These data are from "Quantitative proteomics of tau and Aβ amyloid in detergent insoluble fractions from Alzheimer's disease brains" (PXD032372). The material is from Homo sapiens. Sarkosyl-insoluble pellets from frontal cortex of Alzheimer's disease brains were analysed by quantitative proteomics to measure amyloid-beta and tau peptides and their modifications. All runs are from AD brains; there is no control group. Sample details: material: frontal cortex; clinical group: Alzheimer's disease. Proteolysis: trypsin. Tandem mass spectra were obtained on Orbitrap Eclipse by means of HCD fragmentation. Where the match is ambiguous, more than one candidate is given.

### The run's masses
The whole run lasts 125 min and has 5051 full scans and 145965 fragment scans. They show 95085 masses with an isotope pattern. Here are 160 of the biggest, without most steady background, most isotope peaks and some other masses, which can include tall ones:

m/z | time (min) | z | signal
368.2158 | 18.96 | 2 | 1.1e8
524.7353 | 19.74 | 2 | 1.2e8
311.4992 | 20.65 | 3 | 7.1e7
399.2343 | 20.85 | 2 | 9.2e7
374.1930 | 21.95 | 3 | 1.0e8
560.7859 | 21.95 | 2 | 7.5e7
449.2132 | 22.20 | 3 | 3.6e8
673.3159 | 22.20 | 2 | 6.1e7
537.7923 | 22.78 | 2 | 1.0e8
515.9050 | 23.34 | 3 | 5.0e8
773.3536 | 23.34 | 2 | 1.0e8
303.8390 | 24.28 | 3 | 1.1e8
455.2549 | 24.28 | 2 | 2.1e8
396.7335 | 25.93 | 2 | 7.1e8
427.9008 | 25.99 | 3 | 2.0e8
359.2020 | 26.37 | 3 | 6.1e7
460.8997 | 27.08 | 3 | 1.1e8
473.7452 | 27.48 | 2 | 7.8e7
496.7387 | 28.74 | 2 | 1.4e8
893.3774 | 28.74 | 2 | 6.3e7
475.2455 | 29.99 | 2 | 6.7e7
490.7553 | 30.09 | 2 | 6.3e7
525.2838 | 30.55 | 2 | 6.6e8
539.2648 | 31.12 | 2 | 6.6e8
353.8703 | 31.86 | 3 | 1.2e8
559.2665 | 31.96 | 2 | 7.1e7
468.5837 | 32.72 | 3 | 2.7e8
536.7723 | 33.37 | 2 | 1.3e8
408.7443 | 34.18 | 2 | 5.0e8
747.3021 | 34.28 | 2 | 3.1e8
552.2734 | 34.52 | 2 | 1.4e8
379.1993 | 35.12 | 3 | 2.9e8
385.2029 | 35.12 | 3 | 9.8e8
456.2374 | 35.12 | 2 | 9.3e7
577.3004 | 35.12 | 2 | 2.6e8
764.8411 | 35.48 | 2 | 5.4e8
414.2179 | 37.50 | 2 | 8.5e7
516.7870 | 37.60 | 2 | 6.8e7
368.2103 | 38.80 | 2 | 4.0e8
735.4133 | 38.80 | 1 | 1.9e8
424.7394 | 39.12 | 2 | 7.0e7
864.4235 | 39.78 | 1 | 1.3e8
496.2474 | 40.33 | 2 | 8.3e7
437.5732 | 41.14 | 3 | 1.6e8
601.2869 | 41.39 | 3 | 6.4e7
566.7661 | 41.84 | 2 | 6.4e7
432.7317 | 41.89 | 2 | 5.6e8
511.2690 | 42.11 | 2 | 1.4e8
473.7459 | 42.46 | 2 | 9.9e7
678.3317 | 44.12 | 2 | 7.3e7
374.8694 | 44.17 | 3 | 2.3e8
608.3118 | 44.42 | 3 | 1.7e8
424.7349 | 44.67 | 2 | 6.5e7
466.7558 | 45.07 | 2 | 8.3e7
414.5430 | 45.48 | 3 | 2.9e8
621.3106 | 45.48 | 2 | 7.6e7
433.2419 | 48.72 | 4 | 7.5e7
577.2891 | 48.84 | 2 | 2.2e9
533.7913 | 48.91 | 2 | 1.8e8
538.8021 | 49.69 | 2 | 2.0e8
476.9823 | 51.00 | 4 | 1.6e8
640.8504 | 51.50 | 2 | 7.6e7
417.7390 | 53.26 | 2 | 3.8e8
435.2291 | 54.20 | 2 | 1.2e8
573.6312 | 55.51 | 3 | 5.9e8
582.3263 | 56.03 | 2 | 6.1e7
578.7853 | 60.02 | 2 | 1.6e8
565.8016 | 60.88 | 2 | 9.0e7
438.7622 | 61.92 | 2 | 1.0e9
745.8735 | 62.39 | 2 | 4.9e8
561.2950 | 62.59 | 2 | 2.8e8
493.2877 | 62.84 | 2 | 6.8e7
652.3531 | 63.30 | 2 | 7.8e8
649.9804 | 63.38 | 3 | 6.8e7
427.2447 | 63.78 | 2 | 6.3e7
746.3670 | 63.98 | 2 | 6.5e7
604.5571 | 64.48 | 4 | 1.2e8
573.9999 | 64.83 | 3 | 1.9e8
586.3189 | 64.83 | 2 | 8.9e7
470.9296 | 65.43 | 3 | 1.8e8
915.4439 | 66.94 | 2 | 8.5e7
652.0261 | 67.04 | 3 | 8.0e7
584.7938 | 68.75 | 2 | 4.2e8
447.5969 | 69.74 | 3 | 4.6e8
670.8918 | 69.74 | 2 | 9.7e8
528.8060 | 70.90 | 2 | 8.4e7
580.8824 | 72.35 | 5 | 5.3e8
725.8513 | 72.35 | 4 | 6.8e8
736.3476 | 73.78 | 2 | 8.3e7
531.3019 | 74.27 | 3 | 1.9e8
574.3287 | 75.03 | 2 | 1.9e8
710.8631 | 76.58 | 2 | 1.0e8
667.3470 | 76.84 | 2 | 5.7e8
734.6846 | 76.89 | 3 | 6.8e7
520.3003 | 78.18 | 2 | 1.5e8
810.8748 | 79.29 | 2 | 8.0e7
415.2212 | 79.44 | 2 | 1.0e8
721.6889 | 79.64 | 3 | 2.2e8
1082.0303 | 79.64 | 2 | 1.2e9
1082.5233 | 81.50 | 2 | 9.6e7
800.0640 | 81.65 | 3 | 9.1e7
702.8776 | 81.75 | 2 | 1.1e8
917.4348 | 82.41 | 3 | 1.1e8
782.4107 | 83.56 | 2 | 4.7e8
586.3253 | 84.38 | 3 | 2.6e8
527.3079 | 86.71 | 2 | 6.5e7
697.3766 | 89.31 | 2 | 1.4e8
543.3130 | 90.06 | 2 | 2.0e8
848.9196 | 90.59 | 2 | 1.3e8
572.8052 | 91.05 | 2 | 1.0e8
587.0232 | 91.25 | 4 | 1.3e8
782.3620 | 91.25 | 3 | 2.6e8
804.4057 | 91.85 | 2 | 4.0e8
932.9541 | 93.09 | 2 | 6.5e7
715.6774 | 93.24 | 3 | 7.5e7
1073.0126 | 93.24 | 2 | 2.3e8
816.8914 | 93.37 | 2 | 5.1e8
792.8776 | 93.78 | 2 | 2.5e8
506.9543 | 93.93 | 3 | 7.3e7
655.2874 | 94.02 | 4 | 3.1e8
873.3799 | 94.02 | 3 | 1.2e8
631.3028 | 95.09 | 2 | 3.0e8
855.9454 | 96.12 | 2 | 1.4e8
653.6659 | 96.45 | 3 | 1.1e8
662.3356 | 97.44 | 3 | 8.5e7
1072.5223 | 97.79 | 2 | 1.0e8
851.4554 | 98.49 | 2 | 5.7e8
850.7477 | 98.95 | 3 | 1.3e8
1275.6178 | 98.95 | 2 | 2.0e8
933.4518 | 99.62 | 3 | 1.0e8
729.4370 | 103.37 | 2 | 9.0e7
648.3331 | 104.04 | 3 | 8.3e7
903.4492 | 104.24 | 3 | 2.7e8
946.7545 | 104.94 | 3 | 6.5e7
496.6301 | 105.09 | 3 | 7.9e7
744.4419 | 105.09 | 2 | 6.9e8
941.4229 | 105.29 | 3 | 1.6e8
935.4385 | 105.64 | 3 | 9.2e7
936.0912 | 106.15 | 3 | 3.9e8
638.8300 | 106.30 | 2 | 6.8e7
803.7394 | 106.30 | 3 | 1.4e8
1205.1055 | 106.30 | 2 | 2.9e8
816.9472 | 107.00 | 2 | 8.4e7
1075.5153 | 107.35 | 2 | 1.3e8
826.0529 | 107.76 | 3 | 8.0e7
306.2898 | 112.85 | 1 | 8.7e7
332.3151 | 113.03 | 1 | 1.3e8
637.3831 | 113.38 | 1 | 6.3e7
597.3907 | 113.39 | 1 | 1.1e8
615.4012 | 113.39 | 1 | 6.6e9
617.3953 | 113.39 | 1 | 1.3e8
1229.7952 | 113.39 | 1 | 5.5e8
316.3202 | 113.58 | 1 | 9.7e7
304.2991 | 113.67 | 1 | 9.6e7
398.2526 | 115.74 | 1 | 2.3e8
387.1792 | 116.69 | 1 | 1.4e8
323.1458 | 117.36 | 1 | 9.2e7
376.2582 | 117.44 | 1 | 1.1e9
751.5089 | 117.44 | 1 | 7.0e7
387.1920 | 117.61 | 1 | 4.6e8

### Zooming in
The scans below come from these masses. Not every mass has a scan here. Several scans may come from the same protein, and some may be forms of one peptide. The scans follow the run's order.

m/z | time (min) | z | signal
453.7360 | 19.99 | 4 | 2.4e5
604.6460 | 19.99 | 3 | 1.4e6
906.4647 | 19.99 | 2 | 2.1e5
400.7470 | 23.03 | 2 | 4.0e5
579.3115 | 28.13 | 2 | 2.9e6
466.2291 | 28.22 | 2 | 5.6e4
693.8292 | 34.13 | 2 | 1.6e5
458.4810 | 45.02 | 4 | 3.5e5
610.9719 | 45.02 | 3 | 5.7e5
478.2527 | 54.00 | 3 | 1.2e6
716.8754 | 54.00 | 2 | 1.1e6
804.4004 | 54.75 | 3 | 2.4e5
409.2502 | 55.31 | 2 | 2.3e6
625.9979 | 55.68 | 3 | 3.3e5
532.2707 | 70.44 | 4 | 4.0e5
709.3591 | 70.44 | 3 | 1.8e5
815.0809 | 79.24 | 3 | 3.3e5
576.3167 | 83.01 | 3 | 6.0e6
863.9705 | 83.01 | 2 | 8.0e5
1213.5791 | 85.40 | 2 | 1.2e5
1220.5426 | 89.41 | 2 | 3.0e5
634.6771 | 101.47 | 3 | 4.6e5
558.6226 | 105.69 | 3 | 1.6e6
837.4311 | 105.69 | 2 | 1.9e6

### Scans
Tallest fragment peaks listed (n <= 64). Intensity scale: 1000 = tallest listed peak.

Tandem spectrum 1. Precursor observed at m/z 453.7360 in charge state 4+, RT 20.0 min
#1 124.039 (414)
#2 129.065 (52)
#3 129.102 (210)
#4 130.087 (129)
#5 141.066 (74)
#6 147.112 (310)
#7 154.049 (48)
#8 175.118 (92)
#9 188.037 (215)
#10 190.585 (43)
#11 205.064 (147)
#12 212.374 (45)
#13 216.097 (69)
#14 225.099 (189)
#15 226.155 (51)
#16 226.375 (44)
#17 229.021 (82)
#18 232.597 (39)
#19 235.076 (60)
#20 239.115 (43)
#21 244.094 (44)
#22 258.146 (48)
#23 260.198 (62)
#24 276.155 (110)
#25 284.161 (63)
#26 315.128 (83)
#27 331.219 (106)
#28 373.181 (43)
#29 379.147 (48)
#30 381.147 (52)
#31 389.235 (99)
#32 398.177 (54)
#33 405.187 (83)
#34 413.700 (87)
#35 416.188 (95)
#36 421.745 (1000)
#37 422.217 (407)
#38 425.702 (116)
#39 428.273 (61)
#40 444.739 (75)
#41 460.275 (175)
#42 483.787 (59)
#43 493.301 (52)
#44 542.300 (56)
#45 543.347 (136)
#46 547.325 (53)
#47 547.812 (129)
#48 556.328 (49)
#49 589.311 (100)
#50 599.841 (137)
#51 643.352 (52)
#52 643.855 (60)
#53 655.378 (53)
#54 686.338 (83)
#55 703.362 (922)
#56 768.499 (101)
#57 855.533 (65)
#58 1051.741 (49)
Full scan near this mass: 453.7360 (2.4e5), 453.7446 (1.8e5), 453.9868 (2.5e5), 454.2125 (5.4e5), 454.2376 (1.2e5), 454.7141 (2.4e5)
Assignment: SHSSQSSQQSPKPSVIK
Certainty: 99%
Peak annotations: y(1)-H2O+ 129.102; y(1)-NH3+ 130.087; y(1)+ 147.112; b(2)+ 225.099; y(2)+ 260.198; internal-PSV 284.161; b(4)-H2O+ 381.147; y(8)++ 428.273; y(9)-NH3++ 483.787; y(5)+ 543.347; y(10)-H2O++ 547.325; y(10)-NH3++ 547.812; y(10)++ 556.328; y(11)++ 599.841; y(12)++ 643.352; y(12)++ iso1 643.855; y(7)+ 768.499; y(8)+ 855.533

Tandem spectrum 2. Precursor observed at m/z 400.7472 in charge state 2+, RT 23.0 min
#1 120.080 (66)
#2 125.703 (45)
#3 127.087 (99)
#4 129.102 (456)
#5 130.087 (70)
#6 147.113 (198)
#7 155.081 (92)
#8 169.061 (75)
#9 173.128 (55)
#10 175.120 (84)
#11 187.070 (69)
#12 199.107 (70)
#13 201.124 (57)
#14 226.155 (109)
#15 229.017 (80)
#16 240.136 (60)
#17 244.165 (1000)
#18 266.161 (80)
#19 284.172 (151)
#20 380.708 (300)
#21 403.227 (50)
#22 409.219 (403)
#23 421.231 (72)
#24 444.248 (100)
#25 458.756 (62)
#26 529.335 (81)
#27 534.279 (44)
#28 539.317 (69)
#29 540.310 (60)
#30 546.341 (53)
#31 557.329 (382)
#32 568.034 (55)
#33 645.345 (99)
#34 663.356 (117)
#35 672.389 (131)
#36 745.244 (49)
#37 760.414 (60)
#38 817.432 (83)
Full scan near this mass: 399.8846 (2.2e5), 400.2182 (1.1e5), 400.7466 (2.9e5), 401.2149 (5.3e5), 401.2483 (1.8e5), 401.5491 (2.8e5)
Assignment: KSLIDPK
Certainty: 85%
Peak annotations: y(1)-H2O+ 129.102; y(1)-NH3+ 130.087; y(1)+ 147.113; b(2)-NH3+ 199.107; y(2)-H2O+ 226.155; y(2)+ 244.165; a(5)+ 529.335; b(5)-H2O+ 539.317; b(5)-NH3+ 540.310; b(5)+ 557.329; y(6)+ 672.389

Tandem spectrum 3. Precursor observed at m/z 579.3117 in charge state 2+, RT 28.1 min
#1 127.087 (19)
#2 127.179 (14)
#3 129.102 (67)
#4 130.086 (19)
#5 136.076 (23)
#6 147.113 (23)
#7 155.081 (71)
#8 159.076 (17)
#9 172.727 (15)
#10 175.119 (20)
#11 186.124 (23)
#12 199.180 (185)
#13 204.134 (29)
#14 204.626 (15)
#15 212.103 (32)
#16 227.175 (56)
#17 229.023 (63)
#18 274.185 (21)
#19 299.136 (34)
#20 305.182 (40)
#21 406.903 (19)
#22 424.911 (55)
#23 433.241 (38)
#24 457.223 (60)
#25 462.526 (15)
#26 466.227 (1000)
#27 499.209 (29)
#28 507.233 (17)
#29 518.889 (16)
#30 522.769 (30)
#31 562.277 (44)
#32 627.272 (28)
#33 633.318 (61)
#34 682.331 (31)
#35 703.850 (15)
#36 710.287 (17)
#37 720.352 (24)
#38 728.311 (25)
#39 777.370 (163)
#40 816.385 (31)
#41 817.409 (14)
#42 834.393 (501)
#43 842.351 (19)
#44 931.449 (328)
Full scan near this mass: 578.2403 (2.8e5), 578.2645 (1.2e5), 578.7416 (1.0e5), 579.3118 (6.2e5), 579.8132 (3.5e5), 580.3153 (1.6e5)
Assignment: ILPGGSAEQTGK
Certainty: 99%
Peak annotations: internal-PG-CO 127.087; y(1)-H2O+ 129.102; y(1)-NH3+ 130.086; y(1)+ 147.113; internal-PG 155.081; internal-SA 159.076; y(2)-H2O+ 186.124; a(2)+ 199.180; y(2)+ 204.134; internal-PGG 212.103; b(2)+ 227.175; internal-PGGS 299.136; y(3)+ 305.182; y(4)+ 433.241; y(10)-H2O++ 457.223; y(10)++ 466.227; y(11)++ 522.769; y(5)+ 562.277; y(6)+ 633.318; y(7)+ 720.352; y(8)+ 777.370; y(9)-H2O+ 816.385; y(9)+ 834.393; y(10)+ 931.449

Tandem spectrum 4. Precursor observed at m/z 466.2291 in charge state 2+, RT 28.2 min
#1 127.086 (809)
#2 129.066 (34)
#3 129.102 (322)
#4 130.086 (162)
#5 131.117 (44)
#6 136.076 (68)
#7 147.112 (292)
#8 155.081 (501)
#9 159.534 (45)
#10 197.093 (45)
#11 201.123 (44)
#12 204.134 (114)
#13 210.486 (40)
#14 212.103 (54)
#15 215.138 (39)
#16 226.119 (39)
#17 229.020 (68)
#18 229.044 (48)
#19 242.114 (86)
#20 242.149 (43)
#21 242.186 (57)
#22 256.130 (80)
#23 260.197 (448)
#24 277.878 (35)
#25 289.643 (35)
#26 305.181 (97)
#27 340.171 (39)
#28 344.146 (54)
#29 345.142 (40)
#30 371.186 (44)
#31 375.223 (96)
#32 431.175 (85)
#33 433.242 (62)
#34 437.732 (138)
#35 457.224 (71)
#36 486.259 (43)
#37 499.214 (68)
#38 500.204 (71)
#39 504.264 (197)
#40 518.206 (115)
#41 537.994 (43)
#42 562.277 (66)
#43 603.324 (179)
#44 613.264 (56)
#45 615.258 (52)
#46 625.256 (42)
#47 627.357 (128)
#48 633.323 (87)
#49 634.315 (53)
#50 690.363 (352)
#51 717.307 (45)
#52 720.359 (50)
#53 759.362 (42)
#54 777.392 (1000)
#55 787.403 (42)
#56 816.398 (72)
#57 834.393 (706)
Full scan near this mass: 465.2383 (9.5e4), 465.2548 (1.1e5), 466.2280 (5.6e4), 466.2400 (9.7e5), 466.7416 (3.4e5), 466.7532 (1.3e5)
Compared with scan 3, the neutral mass is about 226.17 Da lighter. Recurring here: scan 3's y(1)+, y(2)+, y(3)+, y(4)+, y(5)+, y(6)+ and y(9)+.
Assignment: PGGSAEQTGK
Certainty: 99%
Peak annotations: a(2)+ 127.086; y(1)-H2O+ 129.102; y(1)-NH3+ 130.086; y(1)+ 147.112; b(2)+ 155.081; y(2)+ 204.134; b(3)+ 212.103; y(3)+ 305.181; internal-GSAE 345.142; y(4)+ 433.242; prec-H2O++ 457.224; b(6)+ 499.214; y(5)+ 562.277; y(6)+ 633.323; y(8)-H2O+ 759.362; y(9)+ 834.393

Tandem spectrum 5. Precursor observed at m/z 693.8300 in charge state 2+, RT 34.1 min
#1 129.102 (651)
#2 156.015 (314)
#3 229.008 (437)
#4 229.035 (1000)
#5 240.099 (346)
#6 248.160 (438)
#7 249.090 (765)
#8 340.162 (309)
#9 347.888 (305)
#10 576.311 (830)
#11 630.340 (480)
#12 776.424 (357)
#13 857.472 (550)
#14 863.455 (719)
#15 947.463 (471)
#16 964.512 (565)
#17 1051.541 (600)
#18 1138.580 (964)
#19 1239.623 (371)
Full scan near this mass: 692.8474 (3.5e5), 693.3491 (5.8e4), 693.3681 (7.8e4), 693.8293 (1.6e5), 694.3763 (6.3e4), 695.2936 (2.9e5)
Assignment: M[Oxidation]TSSTSSIGGISSR
Certainty: 99%
Peak annotations: b(2)+ 249.090; y(6)+ 576.311; y(8)+ 776.424; y(9)+ 863.455; y(10)-NH3+ 947.463; y(10)+ 964.512; y(11)+ 1051.541; y(12)+ 1138.580; y(13)+ 1239.623

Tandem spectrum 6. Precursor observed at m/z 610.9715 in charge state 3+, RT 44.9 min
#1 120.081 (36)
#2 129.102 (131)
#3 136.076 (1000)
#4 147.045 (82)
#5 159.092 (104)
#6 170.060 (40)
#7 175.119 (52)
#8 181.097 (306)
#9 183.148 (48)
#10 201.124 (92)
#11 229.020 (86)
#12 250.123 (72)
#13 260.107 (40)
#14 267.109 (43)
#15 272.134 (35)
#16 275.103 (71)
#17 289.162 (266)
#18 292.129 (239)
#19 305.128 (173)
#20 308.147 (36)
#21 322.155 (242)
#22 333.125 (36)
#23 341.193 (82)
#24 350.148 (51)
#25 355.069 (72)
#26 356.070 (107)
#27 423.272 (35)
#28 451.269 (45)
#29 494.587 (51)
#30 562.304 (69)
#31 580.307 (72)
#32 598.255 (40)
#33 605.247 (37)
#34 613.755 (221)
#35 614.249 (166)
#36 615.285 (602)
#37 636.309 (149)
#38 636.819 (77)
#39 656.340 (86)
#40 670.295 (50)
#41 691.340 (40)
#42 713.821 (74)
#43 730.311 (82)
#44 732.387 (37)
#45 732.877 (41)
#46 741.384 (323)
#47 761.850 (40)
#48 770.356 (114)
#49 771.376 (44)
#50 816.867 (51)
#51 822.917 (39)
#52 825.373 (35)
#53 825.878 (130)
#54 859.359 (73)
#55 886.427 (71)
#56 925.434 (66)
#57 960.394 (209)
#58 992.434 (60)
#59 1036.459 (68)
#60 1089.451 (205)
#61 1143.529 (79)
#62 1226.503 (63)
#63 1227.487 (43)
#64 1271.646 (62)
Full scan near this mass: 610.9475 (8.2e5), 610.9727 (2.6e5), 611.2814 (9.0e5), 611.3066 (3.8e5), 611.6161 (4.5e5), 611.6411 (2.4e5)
Assignment: WYPLKEQTESIDHGK
Certainty: 99%
Peak annotations: y(1)-H2O+ 129.102; Y immonium 136.076; W immonium 159.092; a(2)+ 322.155; y(3)+ 341.193; b(2)+ 350.148; y(11)++ 636.309; y(6)+ 656.340; y(13)-H2O++ 732.387; y(13)-NH3++ 732.877; y(13)++ 741.384; y(14)++ 822.917; y(8)+ 886.427; y(10)+ 1143.529
Probable second peptide in the scan: YQLSIHETEDPNDNR, charge 3, m/z 610.95; its peaks: y(1)+ 175.119; y(2)+ 289.162; b(2)+ 292.129; y(5)+ 615.285; y(6)+ 730.311; y(7)+ 859.359; y(9)+ 1089.451; y(10)+ 1226.503

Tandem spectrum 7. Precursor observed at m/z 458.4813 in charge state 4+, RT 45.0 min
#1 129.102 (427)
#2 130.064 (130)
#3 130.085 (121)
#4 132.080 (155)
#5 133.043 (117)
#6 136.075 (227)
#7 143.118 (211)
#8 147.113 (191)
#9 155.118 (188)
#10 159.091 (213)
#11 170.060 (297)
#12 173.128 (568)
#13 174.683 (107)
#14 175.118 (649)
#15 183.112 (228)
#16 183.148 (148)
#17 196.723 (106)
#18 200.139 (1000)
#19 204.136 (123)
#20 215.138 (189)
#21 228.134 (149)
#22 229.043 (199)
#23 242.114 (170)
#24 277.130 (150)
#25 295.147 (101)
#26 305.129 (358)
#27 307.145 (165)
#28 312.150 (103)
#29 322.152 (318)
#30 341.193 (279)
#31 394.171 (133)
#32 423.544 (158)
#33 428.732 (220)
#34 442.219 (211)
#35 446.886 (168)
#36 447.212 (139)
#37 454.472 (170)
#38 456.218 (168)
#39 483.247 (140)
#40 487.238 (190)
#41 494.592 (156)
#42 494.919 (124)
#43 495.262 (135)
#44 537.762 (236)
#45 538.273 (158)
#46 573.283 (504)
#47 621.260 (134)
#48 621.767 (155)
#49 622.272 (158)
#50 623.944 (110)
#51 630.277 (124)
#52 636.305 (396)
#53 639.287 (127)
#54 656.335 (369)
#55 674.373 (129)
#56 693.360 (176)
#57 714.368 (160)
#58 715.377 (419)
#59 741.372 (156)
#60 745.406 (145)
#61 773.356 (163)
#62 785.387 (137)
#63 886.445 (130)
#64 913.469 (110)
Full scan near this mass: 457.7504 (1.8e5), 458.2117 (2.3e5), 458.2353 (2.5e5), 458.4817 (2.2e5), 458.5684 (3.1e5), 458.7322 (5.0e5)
The same neutral mass as scan 6, in a different charge state and at about the same time. Recurring here: scan 6's y(3)+, y(6)+, y(11)++ and y(13)++.
Assignment: WYPLKEQTESIDHGK
Certainty: 99%
Peak annotations: y(1)-H2O+ 129.102; y(1)-NH3+ 130.085; Y immonium 136.075; y(1)+ 147.113; W immonium 159.091; y(2)+ 204.136; a(2)+ 322.152; y(3)+ 341.193; y(4)+ 456.218; y(13)+++ 494.592; y(11)++ 636.305; y(6)+ 656.335; y(13)++ 741.372; y(7)+ 785.387

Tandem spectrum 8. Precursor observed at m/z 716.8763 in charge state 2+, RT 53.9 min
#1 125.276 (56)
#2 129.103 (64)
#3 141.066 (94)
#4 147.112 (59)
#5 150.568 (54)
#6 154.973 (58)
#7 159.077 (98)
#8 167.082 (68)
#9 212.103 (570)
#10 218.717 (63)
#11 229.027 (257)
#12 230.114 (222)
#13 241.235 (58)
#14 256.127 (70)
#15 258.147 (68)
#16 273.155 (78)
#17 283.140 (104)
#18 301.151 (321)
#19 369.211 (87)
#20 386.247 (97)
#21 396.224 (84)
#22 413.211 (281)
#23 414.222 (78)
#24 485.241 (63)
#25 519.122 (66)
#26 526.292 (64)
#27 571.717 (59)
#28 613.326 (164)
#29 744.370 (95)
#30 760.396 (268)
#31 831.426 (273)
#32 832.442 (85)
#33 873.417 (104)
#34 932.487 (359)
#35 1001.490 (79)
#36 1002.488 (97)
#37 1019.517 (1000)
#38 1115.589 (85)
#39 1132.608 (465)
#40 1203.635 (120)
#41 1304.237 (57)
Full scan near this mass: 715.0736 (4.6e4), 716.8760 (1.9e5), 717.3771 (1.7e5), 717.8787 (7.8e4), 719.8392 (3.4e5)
Assignment: GTAALSTAFSLHEK
Certainty: 99%
Peak annotations: y(1)-H2O+ 129.103; b(2)-H2O+ 141.066; y(1)+ 147.112; b(2)+ 159.077; b(3)-H2O+ 212.103; b(3)+ 230.114; y(2)-H2O+ 258.147; a(4)+ 273.155; b(4)-H2O+ 283.140; b(4)+ 301.151; b(5)-H2O+ 396.224; y(3)+ 413.211; y(4)+ 526.292; y(5)+ 613.326; y(6)+ 760.396; y(7)+ 831.426; y(8)+ 932.487; y(9)-H2O+ 1001.490; y(9)-NH3+ 1002.488; y(9)+ 1019.517; y(10)-NH3+ 1115.589; y(10)+ 1132.608; y(11)+ 1203.635

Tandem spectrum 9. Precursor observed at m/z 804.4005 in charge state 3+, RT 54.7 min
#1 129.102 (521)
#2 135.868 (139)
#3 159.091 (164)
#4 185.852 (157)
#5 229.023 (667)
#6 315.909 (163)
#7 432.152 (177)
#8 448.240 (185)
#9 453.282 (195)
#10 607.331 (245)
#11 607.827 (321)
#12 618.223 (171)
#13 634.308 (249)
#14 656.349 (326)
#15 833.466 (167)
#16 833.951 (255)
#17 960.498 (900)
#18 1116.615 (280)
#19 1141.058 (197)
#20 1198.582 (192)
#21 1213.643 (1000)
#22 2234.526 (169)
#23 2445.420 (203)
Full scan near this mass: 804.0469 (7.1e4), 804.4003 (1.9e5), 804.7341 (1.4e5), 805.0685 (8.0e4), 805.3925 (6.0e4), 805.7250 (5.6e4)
Assignment: MGQN[Deamidated]GQEPVKQPGVGVGLADTEAK
Certainty: 85%
Peak annotations: y(1)-H2O+ 129.102; b(4)+ 432.152; y(4)+ 448.240; internal-PVKQ 453.282; y(13)++ 607.331; y(13)++ iso1 607.827; y(6)+ 634.308; y(17)++ 833.466; y(10)+ 960.498; y(13)+ 1213.643

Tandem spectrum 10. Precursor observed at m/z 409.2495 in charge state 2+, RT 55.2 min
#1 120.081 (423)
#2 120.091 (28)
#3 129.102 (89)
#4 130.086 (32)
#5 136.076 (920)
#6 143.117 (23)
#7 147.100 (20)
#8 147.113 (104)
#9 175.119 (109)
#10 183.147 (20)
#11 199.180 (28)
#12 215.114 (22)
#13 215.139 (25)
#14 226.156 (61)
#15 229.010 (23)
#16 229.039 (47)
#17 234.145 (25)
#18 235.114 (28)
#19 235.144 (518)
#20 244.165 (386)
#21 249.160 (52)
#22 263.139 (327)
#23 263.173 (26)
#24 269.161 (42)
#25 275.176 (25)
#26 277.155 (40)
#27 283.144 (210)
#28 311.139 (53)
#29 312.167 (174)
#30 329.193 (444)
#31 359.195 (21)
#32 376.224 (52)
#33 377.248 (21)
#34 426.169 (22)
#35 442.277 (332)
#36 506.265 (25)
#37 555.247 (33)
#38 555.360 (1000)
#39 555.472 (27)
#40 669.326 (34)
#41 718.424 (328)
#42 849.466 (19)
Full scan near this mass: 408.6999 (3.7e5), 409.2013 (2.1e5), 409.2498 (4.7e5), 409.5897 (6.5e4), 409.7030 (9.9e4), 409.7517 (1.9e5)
Assignment: VYLLPGR
Certainty: 99%
Peak annotations: Y immonium 136.076; y(1)+ 175.119; y(2)-NH3+ 215.114; a(2)+ 235.144; internal-YL-CO 249.160; b(2)+ 263.139; internal-YL 277.155; y(3)-NH3+ 312.167; y(3)+ 329.193; b(3)+ 376.224; y(4)+ 442.277; y(5)+ 555.360; y(6)+ 718.424

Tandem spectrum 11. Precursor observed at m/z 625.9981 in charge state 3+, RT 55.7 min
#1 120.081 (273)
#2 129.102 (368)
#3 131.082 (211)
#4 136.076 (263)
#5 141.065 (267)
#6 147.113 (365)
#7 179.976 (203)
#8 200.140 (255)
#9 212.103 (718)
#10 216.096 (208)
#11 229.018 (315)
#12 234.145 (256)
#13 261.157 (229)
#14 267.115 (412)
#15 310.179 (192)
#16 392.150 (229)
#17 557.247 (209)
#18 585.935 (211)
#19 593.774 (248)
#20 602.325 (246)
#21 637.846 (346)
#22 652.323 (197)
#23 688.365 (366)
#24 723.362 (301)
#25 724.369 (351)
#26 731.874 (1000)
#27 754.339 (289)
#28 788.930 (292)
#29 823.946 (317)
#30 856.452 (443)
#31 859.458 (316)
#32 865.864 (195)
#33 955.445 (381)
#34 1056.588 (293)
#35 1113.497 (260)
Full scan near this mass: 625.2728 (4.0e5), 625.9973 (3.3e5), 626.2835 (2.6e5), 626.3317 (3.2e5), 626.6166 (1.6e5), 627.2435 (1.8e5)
Compared with scan 8, this peptide measures about 443.23 Da heavier. Recurring here: scan 8's y(1)+. Shifted by that mass: scan 8's b(2)+ to 602.325 (b(7)+ here), y(3)+ to 856.452 (y(7)+ here).
Assignment: GTAALSTAFSLHEKDLSK
Certainty: 99%
Peak annotations: F immonium 120.081; y(1)-H2O+ 129.102; a(2)+ 131.082; b(2)-H2O+ 141.065; y(1)+ 147.113; b(3)-H2O+ 212.103; y(2)+ 234.145; b(7)+ 602.325; y(11)++ 637.846; y(12)++ 688.365; y(13)-NH3++ 723.362; y(13)++ 731.874; y(15)++ 823.946; y(7)+ 856.452; y(16)++ 859.458; y(9)+ 1056.588

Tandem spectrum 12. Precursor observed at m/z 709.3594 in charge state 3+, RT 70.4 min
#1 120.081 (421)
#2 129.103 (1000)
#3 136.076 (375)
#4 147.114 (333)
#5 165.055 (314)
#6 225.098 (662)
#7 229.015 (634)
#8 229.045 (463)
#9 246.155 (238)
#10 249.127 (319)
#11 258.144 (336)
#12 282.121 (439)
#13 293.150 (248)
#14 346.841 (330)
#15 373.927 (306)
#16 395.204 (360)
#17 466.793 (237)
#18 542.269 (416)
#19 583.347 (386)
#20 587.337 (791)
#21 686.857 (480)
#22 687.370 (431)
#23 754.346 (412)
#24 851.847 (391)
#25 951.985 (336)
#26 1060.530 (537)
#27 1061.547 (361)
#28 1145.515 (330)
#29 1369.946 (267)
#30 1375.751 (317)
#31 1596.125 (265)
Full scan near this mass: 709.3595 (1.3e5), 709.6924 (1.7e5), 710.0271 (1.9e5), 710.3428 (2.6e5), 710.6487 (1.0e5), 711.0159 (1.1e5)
Assignment: SHGIFPDPSKDMQVPTIEK
Certainty: 90%
Peak annotations: F immonium 120.081; y(1)-H2O+ 129.103; y(1)+ 147.114; b(2)+ 225.098; y(2)-H2O+ 258.144; b(3)+ 282.121; b(4)+ 395.204; b(5)+ 542.269; y(5)+ 587.337; y(12)++ 686.857; b(7)+ 754.346; y(9)+ 1060.530

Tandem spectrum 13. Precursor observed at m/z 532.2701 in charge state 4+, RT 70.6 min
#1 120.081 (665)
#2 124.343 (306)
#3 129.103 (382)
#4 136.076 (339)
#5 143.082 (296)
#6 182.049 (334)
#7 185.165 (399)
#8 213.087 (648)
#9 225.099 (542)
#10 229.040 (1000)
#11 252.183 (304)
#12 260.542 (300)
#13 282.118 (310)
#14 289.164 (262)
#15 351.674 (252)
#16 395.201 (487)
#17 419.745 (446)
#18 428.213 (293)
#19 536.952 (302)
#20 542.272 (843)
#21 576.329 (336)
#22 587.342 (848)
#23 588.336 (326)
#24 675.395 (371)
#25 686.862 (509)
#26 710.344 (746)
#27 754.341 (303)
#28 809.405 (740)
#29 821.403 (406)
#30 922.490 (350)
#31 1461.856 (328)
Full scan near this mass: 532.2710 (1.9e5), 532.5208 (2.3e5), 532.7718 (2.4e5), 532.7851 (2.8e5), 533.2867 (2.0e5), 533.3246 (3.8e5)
The same neutral mass as scan 12, in a different charge state and at about the same time. Shared peaks include that scan's b(2)+, b(3)+, b(4)+, b(5)+, b(7)+, y(5)+ and y(12)++.
Assignment: SHGIFPDPSKDMQVPTIEK
Certainty: 90%
Peak annotations: F immonium 120.081; y(1)-H2O+ 129.103; b(2)+ 225.099; b(3)+ 282.118; b(4)+ 395.201; internal-DPSK 428.213; b(5)+ 542.272; y(5)+ 587.342; y(12)++ 686.862; b(7)+ 754.341

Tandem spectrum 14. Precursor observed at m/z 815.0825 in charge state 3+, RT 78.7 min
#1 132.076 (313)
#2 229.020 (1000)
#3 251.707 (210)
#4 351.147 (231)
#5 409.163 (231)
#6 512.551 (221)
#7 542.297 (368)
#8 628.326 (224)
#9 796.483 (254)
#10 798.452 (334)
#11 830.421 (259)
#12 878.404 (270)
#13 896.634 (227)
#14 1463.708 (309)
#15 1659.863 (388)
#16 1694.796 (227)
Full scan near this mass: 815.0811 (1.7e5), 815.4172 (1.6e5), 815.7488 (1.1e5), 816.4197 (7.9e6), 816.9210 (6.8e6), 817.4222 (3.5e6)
Assignment: NQPLM[Oxidation]IAPVSTDNTFAVSHLGSK
Certainty: 60%
Peak annotations: internal-PLM[Oxidation]IA 542.297; y(8)+ 798.452; y(16)++ 830.421; y(14)+ 1463.708; y(16)+ 1659.863

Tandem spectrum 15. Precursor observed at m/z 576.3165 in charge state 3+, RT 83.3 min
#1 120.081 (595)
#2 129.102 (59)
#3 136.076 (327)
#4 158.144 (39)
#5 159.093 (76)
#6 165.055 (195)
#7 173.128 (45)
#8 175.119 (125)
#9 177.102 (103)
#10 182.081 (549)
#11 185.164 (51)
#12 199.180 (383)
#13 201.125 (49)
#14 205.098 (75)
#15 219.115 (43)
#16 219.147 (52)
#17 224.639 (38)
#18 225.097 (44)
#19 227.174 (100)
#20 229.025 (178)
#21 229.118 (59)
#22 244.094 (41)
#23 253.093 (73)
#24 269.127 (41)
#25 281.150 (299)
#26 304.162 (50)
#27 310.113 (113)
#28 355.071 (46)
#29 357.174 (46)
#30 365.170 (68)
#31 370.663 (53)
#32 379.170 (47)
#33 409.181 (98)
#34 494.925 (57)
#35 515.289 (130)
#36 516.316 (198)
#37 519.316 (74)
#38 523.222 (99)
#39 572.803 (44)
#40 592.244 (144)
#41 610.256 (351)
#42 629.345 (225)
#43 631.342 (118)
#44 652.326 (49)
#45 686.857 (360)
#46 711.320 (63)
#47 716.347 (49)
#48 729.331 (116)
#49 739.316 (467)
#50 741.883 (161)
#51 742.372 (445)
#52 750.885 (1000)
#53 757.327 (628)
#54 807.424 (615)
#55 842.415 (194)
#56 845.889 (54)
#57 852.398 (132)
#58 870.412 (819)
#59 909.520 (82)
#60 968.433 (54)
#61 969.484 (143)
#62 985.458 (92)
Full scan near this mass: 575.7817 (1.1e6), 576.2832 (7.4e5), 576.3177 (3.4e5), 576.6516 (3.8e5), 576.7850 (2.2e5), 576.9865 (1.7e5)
Assignment: ILQDIDRELDLVER
Certainty: 99%
Peak annotations: y(1)+ 175.119; a(2)+ 199.180; b(2)+ 227.174; y(2)+ 304.162; y(8)++ 515.289; y(4)+ 516.316; y(9)++ 572.803; y(10)++ 629.345; y(5)+ 631.342; y(11)++ 686.857; y(12)-H2O++ 741.883; y(12)-NH3++ 742.372; y(12)++ 750.885; y(13)++ 807.424

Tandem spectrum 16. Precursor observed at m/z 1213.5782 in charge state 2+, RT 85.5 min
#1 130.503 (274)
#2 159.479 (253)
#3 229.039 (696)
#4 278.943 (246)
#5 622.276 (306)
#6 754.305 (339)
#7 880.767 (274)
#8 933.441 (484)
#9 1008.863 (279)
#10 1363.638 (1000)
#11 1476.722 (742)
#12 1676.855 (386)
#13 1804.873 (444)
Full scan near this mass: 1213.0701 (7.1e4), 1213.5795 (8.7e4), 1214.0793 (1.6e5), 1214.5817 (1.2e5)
Assignment: TYEEVQSIISQQSGEAEIC[Carbamidomethyl]VR
Certainty: 90%
Peak annotations: b(5)+ 622.276; y(8)+ 933.441; y(12)+ 1363.638; y(13)+ 1476.722; y(15)+ 1676.855; y(16)+ 1804.873

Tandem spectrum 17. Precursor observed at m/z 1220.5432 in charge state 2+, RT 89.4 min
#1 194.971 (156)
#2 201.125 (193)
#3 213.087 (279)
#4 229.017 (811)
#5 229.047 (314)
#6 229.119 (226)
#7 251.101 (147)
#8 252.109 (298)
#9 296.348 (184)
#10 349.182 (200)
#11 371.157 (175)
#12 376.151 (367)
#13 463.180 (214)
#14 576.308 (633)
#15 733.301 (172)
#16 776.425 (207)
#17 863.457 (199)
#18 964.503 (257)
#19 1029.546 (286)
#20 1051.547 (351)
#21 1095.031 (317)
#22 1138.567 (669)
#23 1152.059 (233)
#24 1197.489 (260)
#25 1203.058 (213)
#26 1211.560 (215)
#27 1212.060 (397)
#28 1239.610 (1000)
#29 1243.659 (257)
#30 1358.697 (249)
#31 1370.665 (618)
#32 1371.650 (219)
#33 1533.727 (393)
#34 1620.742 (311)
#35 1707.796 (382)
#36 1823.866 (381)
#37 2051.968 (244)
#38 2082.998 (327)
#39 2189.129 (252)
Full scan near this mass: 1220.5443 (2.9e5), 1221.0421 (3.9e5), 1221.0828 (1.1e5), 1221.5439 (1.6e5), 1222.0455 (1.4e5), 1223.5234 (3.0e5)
Against scan 5, this peptide measures about 1053.43 Da heavier. Recurring here: scan 5's y(6)+, y(8)+, y(9)+, y(10)+, y(11)+, y(12)+ and y(13)+.
Assignment: DLEPDYSSYMTSSTSSIGGISSR
Certainty: 99%
Peak annotations: a(2)+ 201.125; internal-PD 213.087; b(2)+ 229.119; internal-YS 251.101; y(3)+ 349.182; internal-PDY 376.151; internal-PDYS 463.180; y(6)+ 576.308; b(6)+ 733.301; y(8)+ 776.425; y(9)+ 863.457; y(10)+ 964.503; y(11)+ 1051.547; y(12)+ 1138.567; y(13)+ 1239.610; y(14)+ 1370.665; y(15)+ 1533.727; y(16)+ 1620.742; y(17)+ 1707.796
Probable second peptide in the scan: HNHDLSSYQDTIQQLENELR, charge 2, m/z 1220.58; its peaks: b(2)+ 252.109; b(10)+ 1197.489; y(10)+ 1243.659; y(11)+ 1358.697; y(15)+ 1823.866

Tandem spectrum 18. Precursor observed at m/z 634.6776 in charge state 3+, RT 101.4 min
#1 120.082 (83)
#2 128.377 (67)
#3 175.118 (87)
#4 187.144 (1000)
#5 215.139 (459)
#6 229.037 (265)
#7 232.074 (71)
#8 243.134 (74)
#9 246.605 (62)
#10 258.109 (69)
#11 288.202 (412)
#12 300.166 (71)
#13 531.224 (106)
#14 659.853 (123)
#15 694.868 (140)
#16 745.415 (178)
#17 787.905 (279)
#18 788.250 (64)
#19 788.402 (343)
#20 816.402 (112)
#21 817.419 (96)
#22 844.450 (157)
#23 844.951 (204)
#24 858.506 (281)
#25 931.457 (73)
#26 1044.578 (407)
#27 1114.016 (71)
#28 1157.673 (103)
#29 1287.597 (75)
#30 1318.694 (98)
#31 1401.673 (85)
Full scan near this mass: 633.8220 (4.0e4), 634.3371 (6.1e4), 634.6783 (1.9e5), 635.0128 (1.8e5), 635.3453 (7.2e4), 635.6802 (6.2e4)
Assignment: TLIGEAC[Carbamidomethyl]IWLDKVDLR
Certainty: 99%
Peak annotations: y(1)+ 175.118; a(2)+ 187.144; b(2)+ 215.139; internal-AC[Carbamidomethyl] 232.074; internal-GEA 258.109; y(2)+ 288.202; y(11)++ 694.868; y(6)+ 745.415; y(13)++ 787.905; y(13)++ iso1 788.402; y(14)++ 844.450; y(14)++ iso1 844.951; y(7)+ 858.506; y(8)+ 1044.578; y(9)+ 1157.673

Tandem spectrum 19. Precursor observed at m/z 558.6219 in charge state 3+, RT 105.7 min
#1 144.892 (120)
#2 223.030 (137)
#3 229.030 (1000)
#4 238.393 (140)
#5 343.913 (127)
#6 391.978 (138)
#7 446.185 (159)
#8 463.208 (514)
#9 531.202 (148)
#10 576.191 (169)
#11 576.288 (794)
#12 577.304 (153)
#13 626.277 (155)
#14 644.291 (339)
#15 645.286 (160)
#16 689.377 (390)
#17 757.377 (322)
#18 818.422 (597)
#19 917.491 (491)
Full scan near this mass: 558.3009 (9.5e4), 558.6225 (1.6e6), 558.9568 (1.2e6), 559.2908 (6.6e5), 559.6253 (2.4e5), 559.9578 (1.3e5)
Assignment: TDGEQLIVEILQC[Carbamidomethyl]R
Certainty: 99%
Peak annotations: y(3)-NH3+ 446.185; y(3)+ 463.208; b(5)+ 531.202; y(4)+ 576.288; b(6)-H2O+ 626.277; b(6)+ 644.291; y(5)+ 689.377; b(7)+ 757.377; y(6)+ 818.422; y(7)+ 917.491

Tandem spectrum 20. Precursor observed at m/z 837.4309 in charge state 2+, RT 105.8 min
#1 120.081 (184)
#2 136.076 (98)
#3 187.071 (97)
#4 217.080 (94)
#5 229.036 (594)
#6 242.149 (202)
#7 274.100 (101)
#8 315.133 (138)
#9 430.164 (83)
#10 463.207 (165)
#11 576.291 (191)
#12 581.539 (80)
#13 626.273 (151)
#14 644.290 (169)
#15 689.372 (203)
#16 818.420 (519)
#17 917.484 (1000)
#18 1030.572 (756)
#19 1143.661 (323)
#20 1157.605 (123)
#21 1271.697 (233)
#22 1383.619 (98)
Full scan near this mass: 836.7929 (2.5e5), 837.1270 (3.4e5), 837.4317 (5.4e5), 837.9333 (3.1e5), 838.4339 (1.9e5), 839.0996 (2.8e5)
The same neutral mass as scan 19, in a different charge state and at about the same time. Recurring here: that scan's b(6)+, y(3)+, y(4)+, y(5)+, y(6)+ and y(7)+.
Assignment: TDGEQLIVEILQC[Carbamidomethyl]R
Certainty: 99%
Peak annotations: internal-GE 187.071; b(2)+ 217.080; internal-QL 242.149; b(3)+ 274.100; y(3)+ 463.207; y(4)+ 576.291; b(6)-H2O+ 626.273; b(6)+ 644.290; y(5)+ 689.372; y(6)+ 818.420; y(7)+ 917.484; y(8)+ 1030.572; y(9)+ 1143.661; y(10)+ 1271.697

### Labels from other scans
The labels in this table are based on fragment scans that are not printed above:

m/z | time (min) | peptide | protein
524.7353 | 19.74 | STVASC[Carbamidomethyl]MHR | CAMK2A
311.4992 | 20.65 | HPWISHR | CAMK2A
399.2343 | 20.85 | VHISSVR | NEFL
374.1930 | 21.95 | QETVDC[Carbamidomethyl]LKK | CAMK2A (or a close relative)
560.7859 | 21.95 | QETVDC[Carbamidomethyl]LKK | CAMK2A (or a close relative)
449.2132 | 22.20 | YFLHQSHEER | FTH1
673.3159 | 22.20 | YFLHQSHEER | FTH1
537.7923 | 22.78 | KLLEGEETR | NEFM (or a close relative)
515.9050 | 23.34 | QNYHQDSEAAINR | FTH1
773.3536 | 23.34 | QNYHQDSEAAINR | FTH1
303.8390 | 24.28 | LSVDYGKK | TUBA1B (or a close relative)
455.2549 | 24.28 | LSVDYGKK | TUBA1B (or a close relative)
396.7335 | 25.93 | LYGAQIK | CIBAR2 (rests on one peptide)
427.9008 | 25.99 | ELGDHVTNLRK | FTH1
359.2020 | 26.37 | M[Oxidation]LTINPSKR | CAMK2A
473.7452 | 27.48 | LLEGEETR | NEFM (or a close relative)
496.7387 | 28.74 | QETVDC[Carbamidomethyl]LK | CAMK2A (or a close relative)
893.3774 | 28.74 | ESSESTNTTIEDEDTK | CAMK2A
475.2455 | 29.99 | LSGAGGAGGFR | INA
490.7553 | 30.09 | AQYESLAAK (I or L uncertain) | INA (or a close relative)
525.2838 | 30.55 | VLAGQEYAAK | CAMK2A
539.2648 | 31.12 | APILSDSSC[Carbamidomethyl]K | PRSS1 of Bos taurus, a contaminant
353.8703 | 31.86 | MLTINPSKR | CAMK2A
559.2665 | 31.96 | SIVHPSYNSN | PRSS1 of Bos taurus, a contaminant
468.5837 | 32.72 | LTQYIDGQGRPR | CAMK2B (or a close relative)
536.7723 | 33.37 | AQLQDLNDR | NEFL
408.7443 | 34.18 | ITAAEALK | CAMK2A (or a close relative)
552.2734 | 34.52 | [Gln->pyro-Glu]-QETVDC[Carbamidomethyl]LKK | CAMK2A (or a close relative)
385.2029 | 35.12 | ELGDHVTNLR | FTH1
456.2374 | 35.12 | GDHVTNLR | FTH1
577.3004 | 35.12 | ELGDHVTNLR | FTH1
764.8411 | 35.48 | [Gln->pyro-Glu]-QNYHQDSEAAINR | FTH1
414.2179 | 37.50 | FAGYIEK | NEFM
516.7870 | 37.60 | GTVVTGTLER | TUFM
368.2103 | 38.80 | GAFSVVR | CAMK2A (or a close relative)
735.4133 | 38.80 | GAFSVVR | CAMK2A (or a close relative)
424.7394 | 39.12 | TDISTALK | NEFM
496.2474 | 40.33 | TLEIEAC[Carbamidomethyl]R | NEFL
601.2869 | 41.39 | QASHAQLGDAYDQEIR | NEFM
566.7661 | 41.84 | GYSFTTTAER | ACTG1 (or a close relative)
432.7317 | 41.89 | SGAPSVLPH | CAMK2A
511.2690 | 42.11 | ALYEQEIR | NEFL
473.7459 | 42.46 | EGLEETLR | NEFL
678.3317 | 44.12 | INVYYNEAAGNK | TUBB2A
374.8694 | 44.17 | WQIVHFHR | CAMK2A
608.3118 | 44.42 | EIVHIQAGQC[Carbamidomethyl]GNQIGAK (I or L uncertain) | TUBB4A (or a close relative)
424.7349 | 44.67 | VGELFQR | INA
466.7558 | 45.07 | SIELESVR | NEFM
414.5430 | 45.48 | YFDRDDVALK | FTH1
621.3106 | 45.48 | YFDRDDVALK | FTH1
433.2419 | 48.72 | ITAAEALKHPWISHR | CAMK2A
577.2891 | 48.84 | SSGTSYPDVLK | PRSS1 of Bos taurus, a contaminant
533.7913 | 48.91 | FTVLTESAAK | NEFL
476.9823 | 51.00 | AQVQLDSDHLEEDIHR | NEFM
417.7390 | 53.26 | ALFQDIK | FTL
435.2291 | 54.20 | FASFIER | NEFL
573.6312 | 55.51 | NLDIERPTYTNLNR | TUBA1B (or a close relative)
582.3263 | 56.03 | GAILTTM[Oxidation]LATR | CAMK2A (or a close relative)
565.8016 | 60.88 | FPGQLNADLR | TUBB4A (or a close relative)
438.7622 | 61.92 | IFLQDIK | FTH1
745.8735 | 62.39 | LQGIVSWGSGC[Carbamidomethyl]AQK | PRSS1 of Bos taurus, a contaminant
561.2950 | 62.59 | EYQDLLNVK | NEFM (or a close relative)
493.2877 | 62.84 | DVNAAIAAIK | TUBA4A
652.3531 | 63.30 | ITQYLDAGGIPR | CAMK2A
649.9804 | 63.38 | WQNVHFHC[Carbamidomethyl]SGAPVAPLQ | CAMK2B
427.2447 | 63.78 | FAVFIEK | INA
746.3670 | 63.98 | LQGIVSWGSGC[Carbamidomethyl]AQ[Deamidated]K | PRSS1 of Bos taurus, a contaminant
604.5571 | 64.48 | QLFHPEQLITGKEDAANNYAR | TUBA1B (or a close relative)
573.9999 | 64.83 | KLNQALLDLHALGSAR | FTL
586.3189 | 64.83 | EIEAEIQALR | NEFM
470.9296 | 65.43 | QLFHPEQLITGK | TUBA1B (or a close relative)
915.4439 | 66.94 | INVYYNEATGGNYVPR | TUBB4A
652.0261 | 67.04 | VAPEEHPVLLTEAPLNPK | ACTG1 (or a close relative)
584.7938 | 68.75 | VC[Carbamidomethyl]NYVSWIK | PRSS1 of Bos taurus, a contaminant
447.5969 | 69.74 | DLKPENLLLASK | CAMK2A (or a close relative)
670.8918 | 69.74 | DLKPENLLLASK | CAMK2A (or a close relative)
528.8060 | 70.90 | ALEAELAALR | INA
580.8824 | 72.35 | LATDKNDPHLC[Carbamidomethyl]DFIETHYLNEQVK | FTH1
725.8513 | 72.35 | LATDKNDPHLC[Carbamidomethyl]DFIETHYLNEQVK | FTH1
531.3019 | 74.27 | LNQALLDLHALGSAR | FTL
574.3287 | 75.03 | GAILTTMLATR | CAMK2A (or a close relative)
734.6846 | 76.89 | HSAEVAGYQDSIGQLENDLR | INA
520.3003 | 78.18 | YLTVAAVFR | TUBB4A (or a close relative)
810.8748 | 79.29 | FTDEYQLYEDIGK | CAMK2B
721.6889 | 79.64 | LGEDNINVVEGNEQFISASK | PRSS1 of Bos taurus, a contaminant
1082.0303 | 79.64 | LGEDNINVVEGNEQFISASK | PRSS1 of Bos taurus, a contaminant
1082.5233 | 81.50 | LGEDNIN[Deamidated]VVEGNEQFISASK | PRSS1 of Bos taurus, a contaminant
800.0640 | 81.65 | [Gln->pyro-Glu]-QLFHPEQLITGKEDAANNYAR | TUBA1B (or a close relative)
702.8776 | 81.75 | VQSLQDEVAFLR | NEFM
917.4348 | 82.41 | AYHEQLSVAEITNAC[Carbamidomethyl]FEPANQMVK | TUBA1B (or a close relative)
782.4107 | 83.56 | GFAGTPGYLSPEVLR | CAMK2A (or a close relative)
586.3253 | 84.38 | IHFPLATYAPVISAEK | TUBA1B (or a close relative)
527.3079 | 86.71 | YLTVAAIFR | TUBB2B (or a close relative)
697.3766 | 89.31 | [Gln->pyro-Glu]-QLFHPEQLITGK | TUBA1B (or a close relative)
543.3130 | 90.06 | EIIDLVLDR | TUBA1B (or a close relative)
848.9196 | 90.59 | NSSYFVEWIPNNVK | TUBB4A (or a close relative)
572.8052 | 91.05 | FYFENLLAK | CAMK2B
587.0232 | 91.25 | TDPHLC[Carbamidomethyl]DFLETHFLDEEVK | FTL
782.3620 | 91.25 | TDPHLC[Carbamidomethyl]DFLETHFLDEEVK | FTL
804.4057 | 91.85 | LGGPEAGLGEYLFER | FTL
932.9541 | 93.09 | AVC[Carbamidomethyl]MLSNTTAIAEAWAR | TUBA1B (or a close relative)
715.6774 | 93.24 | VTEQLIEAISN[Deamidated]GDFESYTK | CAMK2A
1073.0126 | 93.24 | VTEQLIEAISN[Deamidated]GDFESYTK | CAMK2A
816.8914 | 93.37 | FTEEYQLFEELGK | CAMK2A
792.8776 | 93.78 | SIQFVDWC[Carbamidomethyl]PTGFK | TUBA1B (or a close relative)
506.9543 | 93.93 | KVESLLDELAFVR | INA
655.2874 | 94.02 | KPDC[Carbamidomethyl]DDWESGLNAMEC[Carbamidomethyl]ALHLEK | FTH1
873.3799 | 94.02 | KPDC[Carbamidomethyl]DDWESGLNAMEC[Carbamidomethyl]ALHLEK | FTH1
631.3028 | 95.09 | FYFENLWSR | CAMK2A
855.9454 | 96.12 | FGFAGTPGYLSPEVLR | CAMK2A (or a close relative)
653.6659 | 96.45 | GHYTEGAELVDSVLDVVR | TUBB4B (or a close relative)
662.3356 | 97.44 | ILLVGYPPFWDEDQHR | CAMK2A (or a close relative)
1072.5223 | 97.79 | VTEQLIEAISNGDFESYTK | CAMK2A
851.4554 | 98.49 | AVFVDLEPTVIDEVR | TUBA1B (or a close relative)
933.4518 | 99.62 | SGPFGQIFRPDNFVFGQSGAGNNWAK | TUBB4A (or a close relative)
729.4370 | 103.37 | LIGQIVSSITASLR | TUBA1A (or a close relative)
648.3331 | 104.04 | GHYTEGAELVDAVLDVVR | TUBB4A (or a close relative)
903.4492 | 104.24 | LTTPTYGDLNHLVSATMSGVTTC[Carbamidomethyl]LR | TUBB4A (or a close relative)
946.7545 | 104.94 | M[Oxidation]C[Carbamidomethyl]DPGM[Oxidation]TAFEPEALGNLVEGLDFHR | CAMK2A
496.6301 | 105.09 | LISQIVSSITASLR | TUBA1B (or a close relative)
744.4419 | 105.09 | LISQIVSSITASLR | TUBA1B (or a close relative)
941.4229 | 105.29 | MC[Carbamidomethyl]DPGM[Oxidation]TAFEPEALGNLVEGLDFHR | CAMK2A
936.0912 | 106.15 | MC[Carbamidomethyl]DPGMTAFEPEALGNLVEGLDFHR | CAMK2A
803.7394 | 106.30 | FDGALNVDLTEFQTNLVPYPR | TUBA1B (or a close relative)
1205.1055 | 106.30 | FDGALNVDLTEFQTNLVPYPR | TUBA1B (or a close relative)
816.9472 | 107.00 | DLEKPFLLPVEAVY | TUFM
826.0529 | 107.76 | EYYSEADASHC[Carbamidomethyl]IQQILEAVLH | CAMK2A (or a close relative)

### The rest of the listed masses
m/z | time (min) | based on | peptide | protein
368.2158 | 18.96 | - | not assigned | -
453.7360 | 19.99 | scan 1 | SHSSQSSQQSPKPSVIK | PCLO
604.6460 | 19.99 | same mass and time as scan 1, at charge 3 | SHSSQSSQQSPKPSVIK | PCLO
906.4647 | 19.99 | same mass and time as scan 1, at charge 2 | SHSSQSSQQSPKPSVIK | PCLO
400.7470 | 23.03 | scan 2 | KSLIDPK | PCLO (or a close relative)
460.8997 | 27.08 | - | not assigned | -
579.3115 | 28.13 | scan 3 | ILPGGSAEQTGK | PCLO
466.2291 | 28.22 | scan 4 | PGGSAEQTGK | PCLO
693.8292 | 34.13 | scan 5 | M[Oxidation]TSSTSSIGGISSR | PCLO
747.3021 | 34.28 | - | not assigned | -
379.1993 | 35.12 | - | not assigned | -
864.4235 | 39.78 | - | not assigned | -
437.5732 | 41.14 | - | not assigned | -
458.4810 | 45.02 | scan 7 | WYPLKEQTESIDHGK | PCLO
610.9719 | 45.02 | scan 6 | WYPLKEQTESIDHGK | PCLO
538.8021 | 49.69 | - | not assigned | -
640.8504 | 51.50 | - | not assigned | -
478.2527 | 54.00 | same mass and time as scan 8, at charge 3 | GTAALSTAFSLHEK | PCLO
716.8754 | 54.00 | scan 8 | GTAALSTAFSLHEK | PCLO
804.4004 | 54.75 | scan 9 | MGQN[Deamidated]GQEPVKQPGVGVGLADTEAK | PCLO
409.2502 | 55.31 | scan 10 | VYLLPGR | PCLO (or a close relative)
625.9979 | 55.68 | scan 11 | GTAALSTAFSLHEKDLSK | PCLO
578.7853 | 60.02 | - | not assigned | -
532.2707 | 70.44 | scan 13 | SHGIFPDPSKDMQVPTIEK | PCLO
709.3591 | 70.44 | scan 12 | SHGIFPDPSKDMQVPTIEK | PCLO
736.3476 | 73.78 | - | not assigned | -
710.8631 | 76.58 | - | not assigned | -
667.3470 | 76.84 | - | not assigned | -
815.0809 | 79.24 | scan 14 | NQPLM[Oxidation]IAPVSTDNTFAVSHLGSK (uncertain) | PCLO, if the peptide is right
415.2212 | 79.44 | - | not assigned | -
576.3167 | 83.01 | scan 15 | ILQDIDRELDLVER | PCLO
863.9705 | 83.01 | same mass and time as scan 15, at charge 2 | ILQDIDRELDLVER | PCLO
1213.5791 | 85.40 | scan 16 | TYEEVQSIISQQSGEAEIC[Carbamidomethyl]VR | PCLO
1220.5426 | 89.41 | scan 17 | DLEPDYSSYMTSSTSSIGGISSR | PCLO
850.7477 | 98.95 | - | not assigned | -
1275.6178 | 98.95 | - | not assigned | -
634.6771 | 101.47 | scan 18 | TLIGEAC[Carbamidomethyl]IWLDKVDLR | PCLO
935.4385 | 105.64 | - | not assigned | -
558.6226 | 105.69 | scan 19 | TDGEQLIVEILQC[Carbamidomethyl]R | PCLO
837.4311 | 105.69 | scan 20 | TDGEQLIVEILQC[Carbamidomethyl]R | PCLO
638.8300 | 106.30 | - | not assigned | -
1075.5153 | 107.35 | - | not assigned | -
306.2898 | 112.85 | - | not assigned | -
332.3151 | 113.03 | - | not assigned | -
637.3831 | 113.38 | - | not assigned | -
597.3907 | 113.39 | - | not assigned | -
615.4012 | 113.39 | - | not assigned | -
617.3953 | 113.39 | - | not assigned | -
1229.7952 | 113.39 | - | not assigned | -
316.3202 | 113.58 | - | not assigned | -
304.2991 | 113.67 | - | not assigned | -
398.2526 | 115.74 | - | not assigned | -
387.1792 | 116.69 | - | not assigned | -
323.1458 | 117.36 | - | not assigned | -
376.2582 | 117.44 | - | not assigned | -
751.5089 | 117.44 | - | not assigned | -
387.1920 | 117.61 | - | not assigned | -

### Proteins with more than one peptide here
- Scans 1, 2, 3, 4, 5, 6, 7, 8, 9, 10, 11, 12, 13, 15, 16, 17, 18, 19 and 20: 16 peptides of Protein piccolo (PCLO, Q9Y6V0). These scans cover residues 3762-3775, 4058-4075, 4193-4199, 4211-4233, 4537-4548, 4567-4587, 4734-4740, 4822-4853, 4856-4874, 4981-5004, 5021-5034 and 5110-5125 of its 5142 residues. 2 of the peptides could also come from a close relative. Scan 14 may belong here too.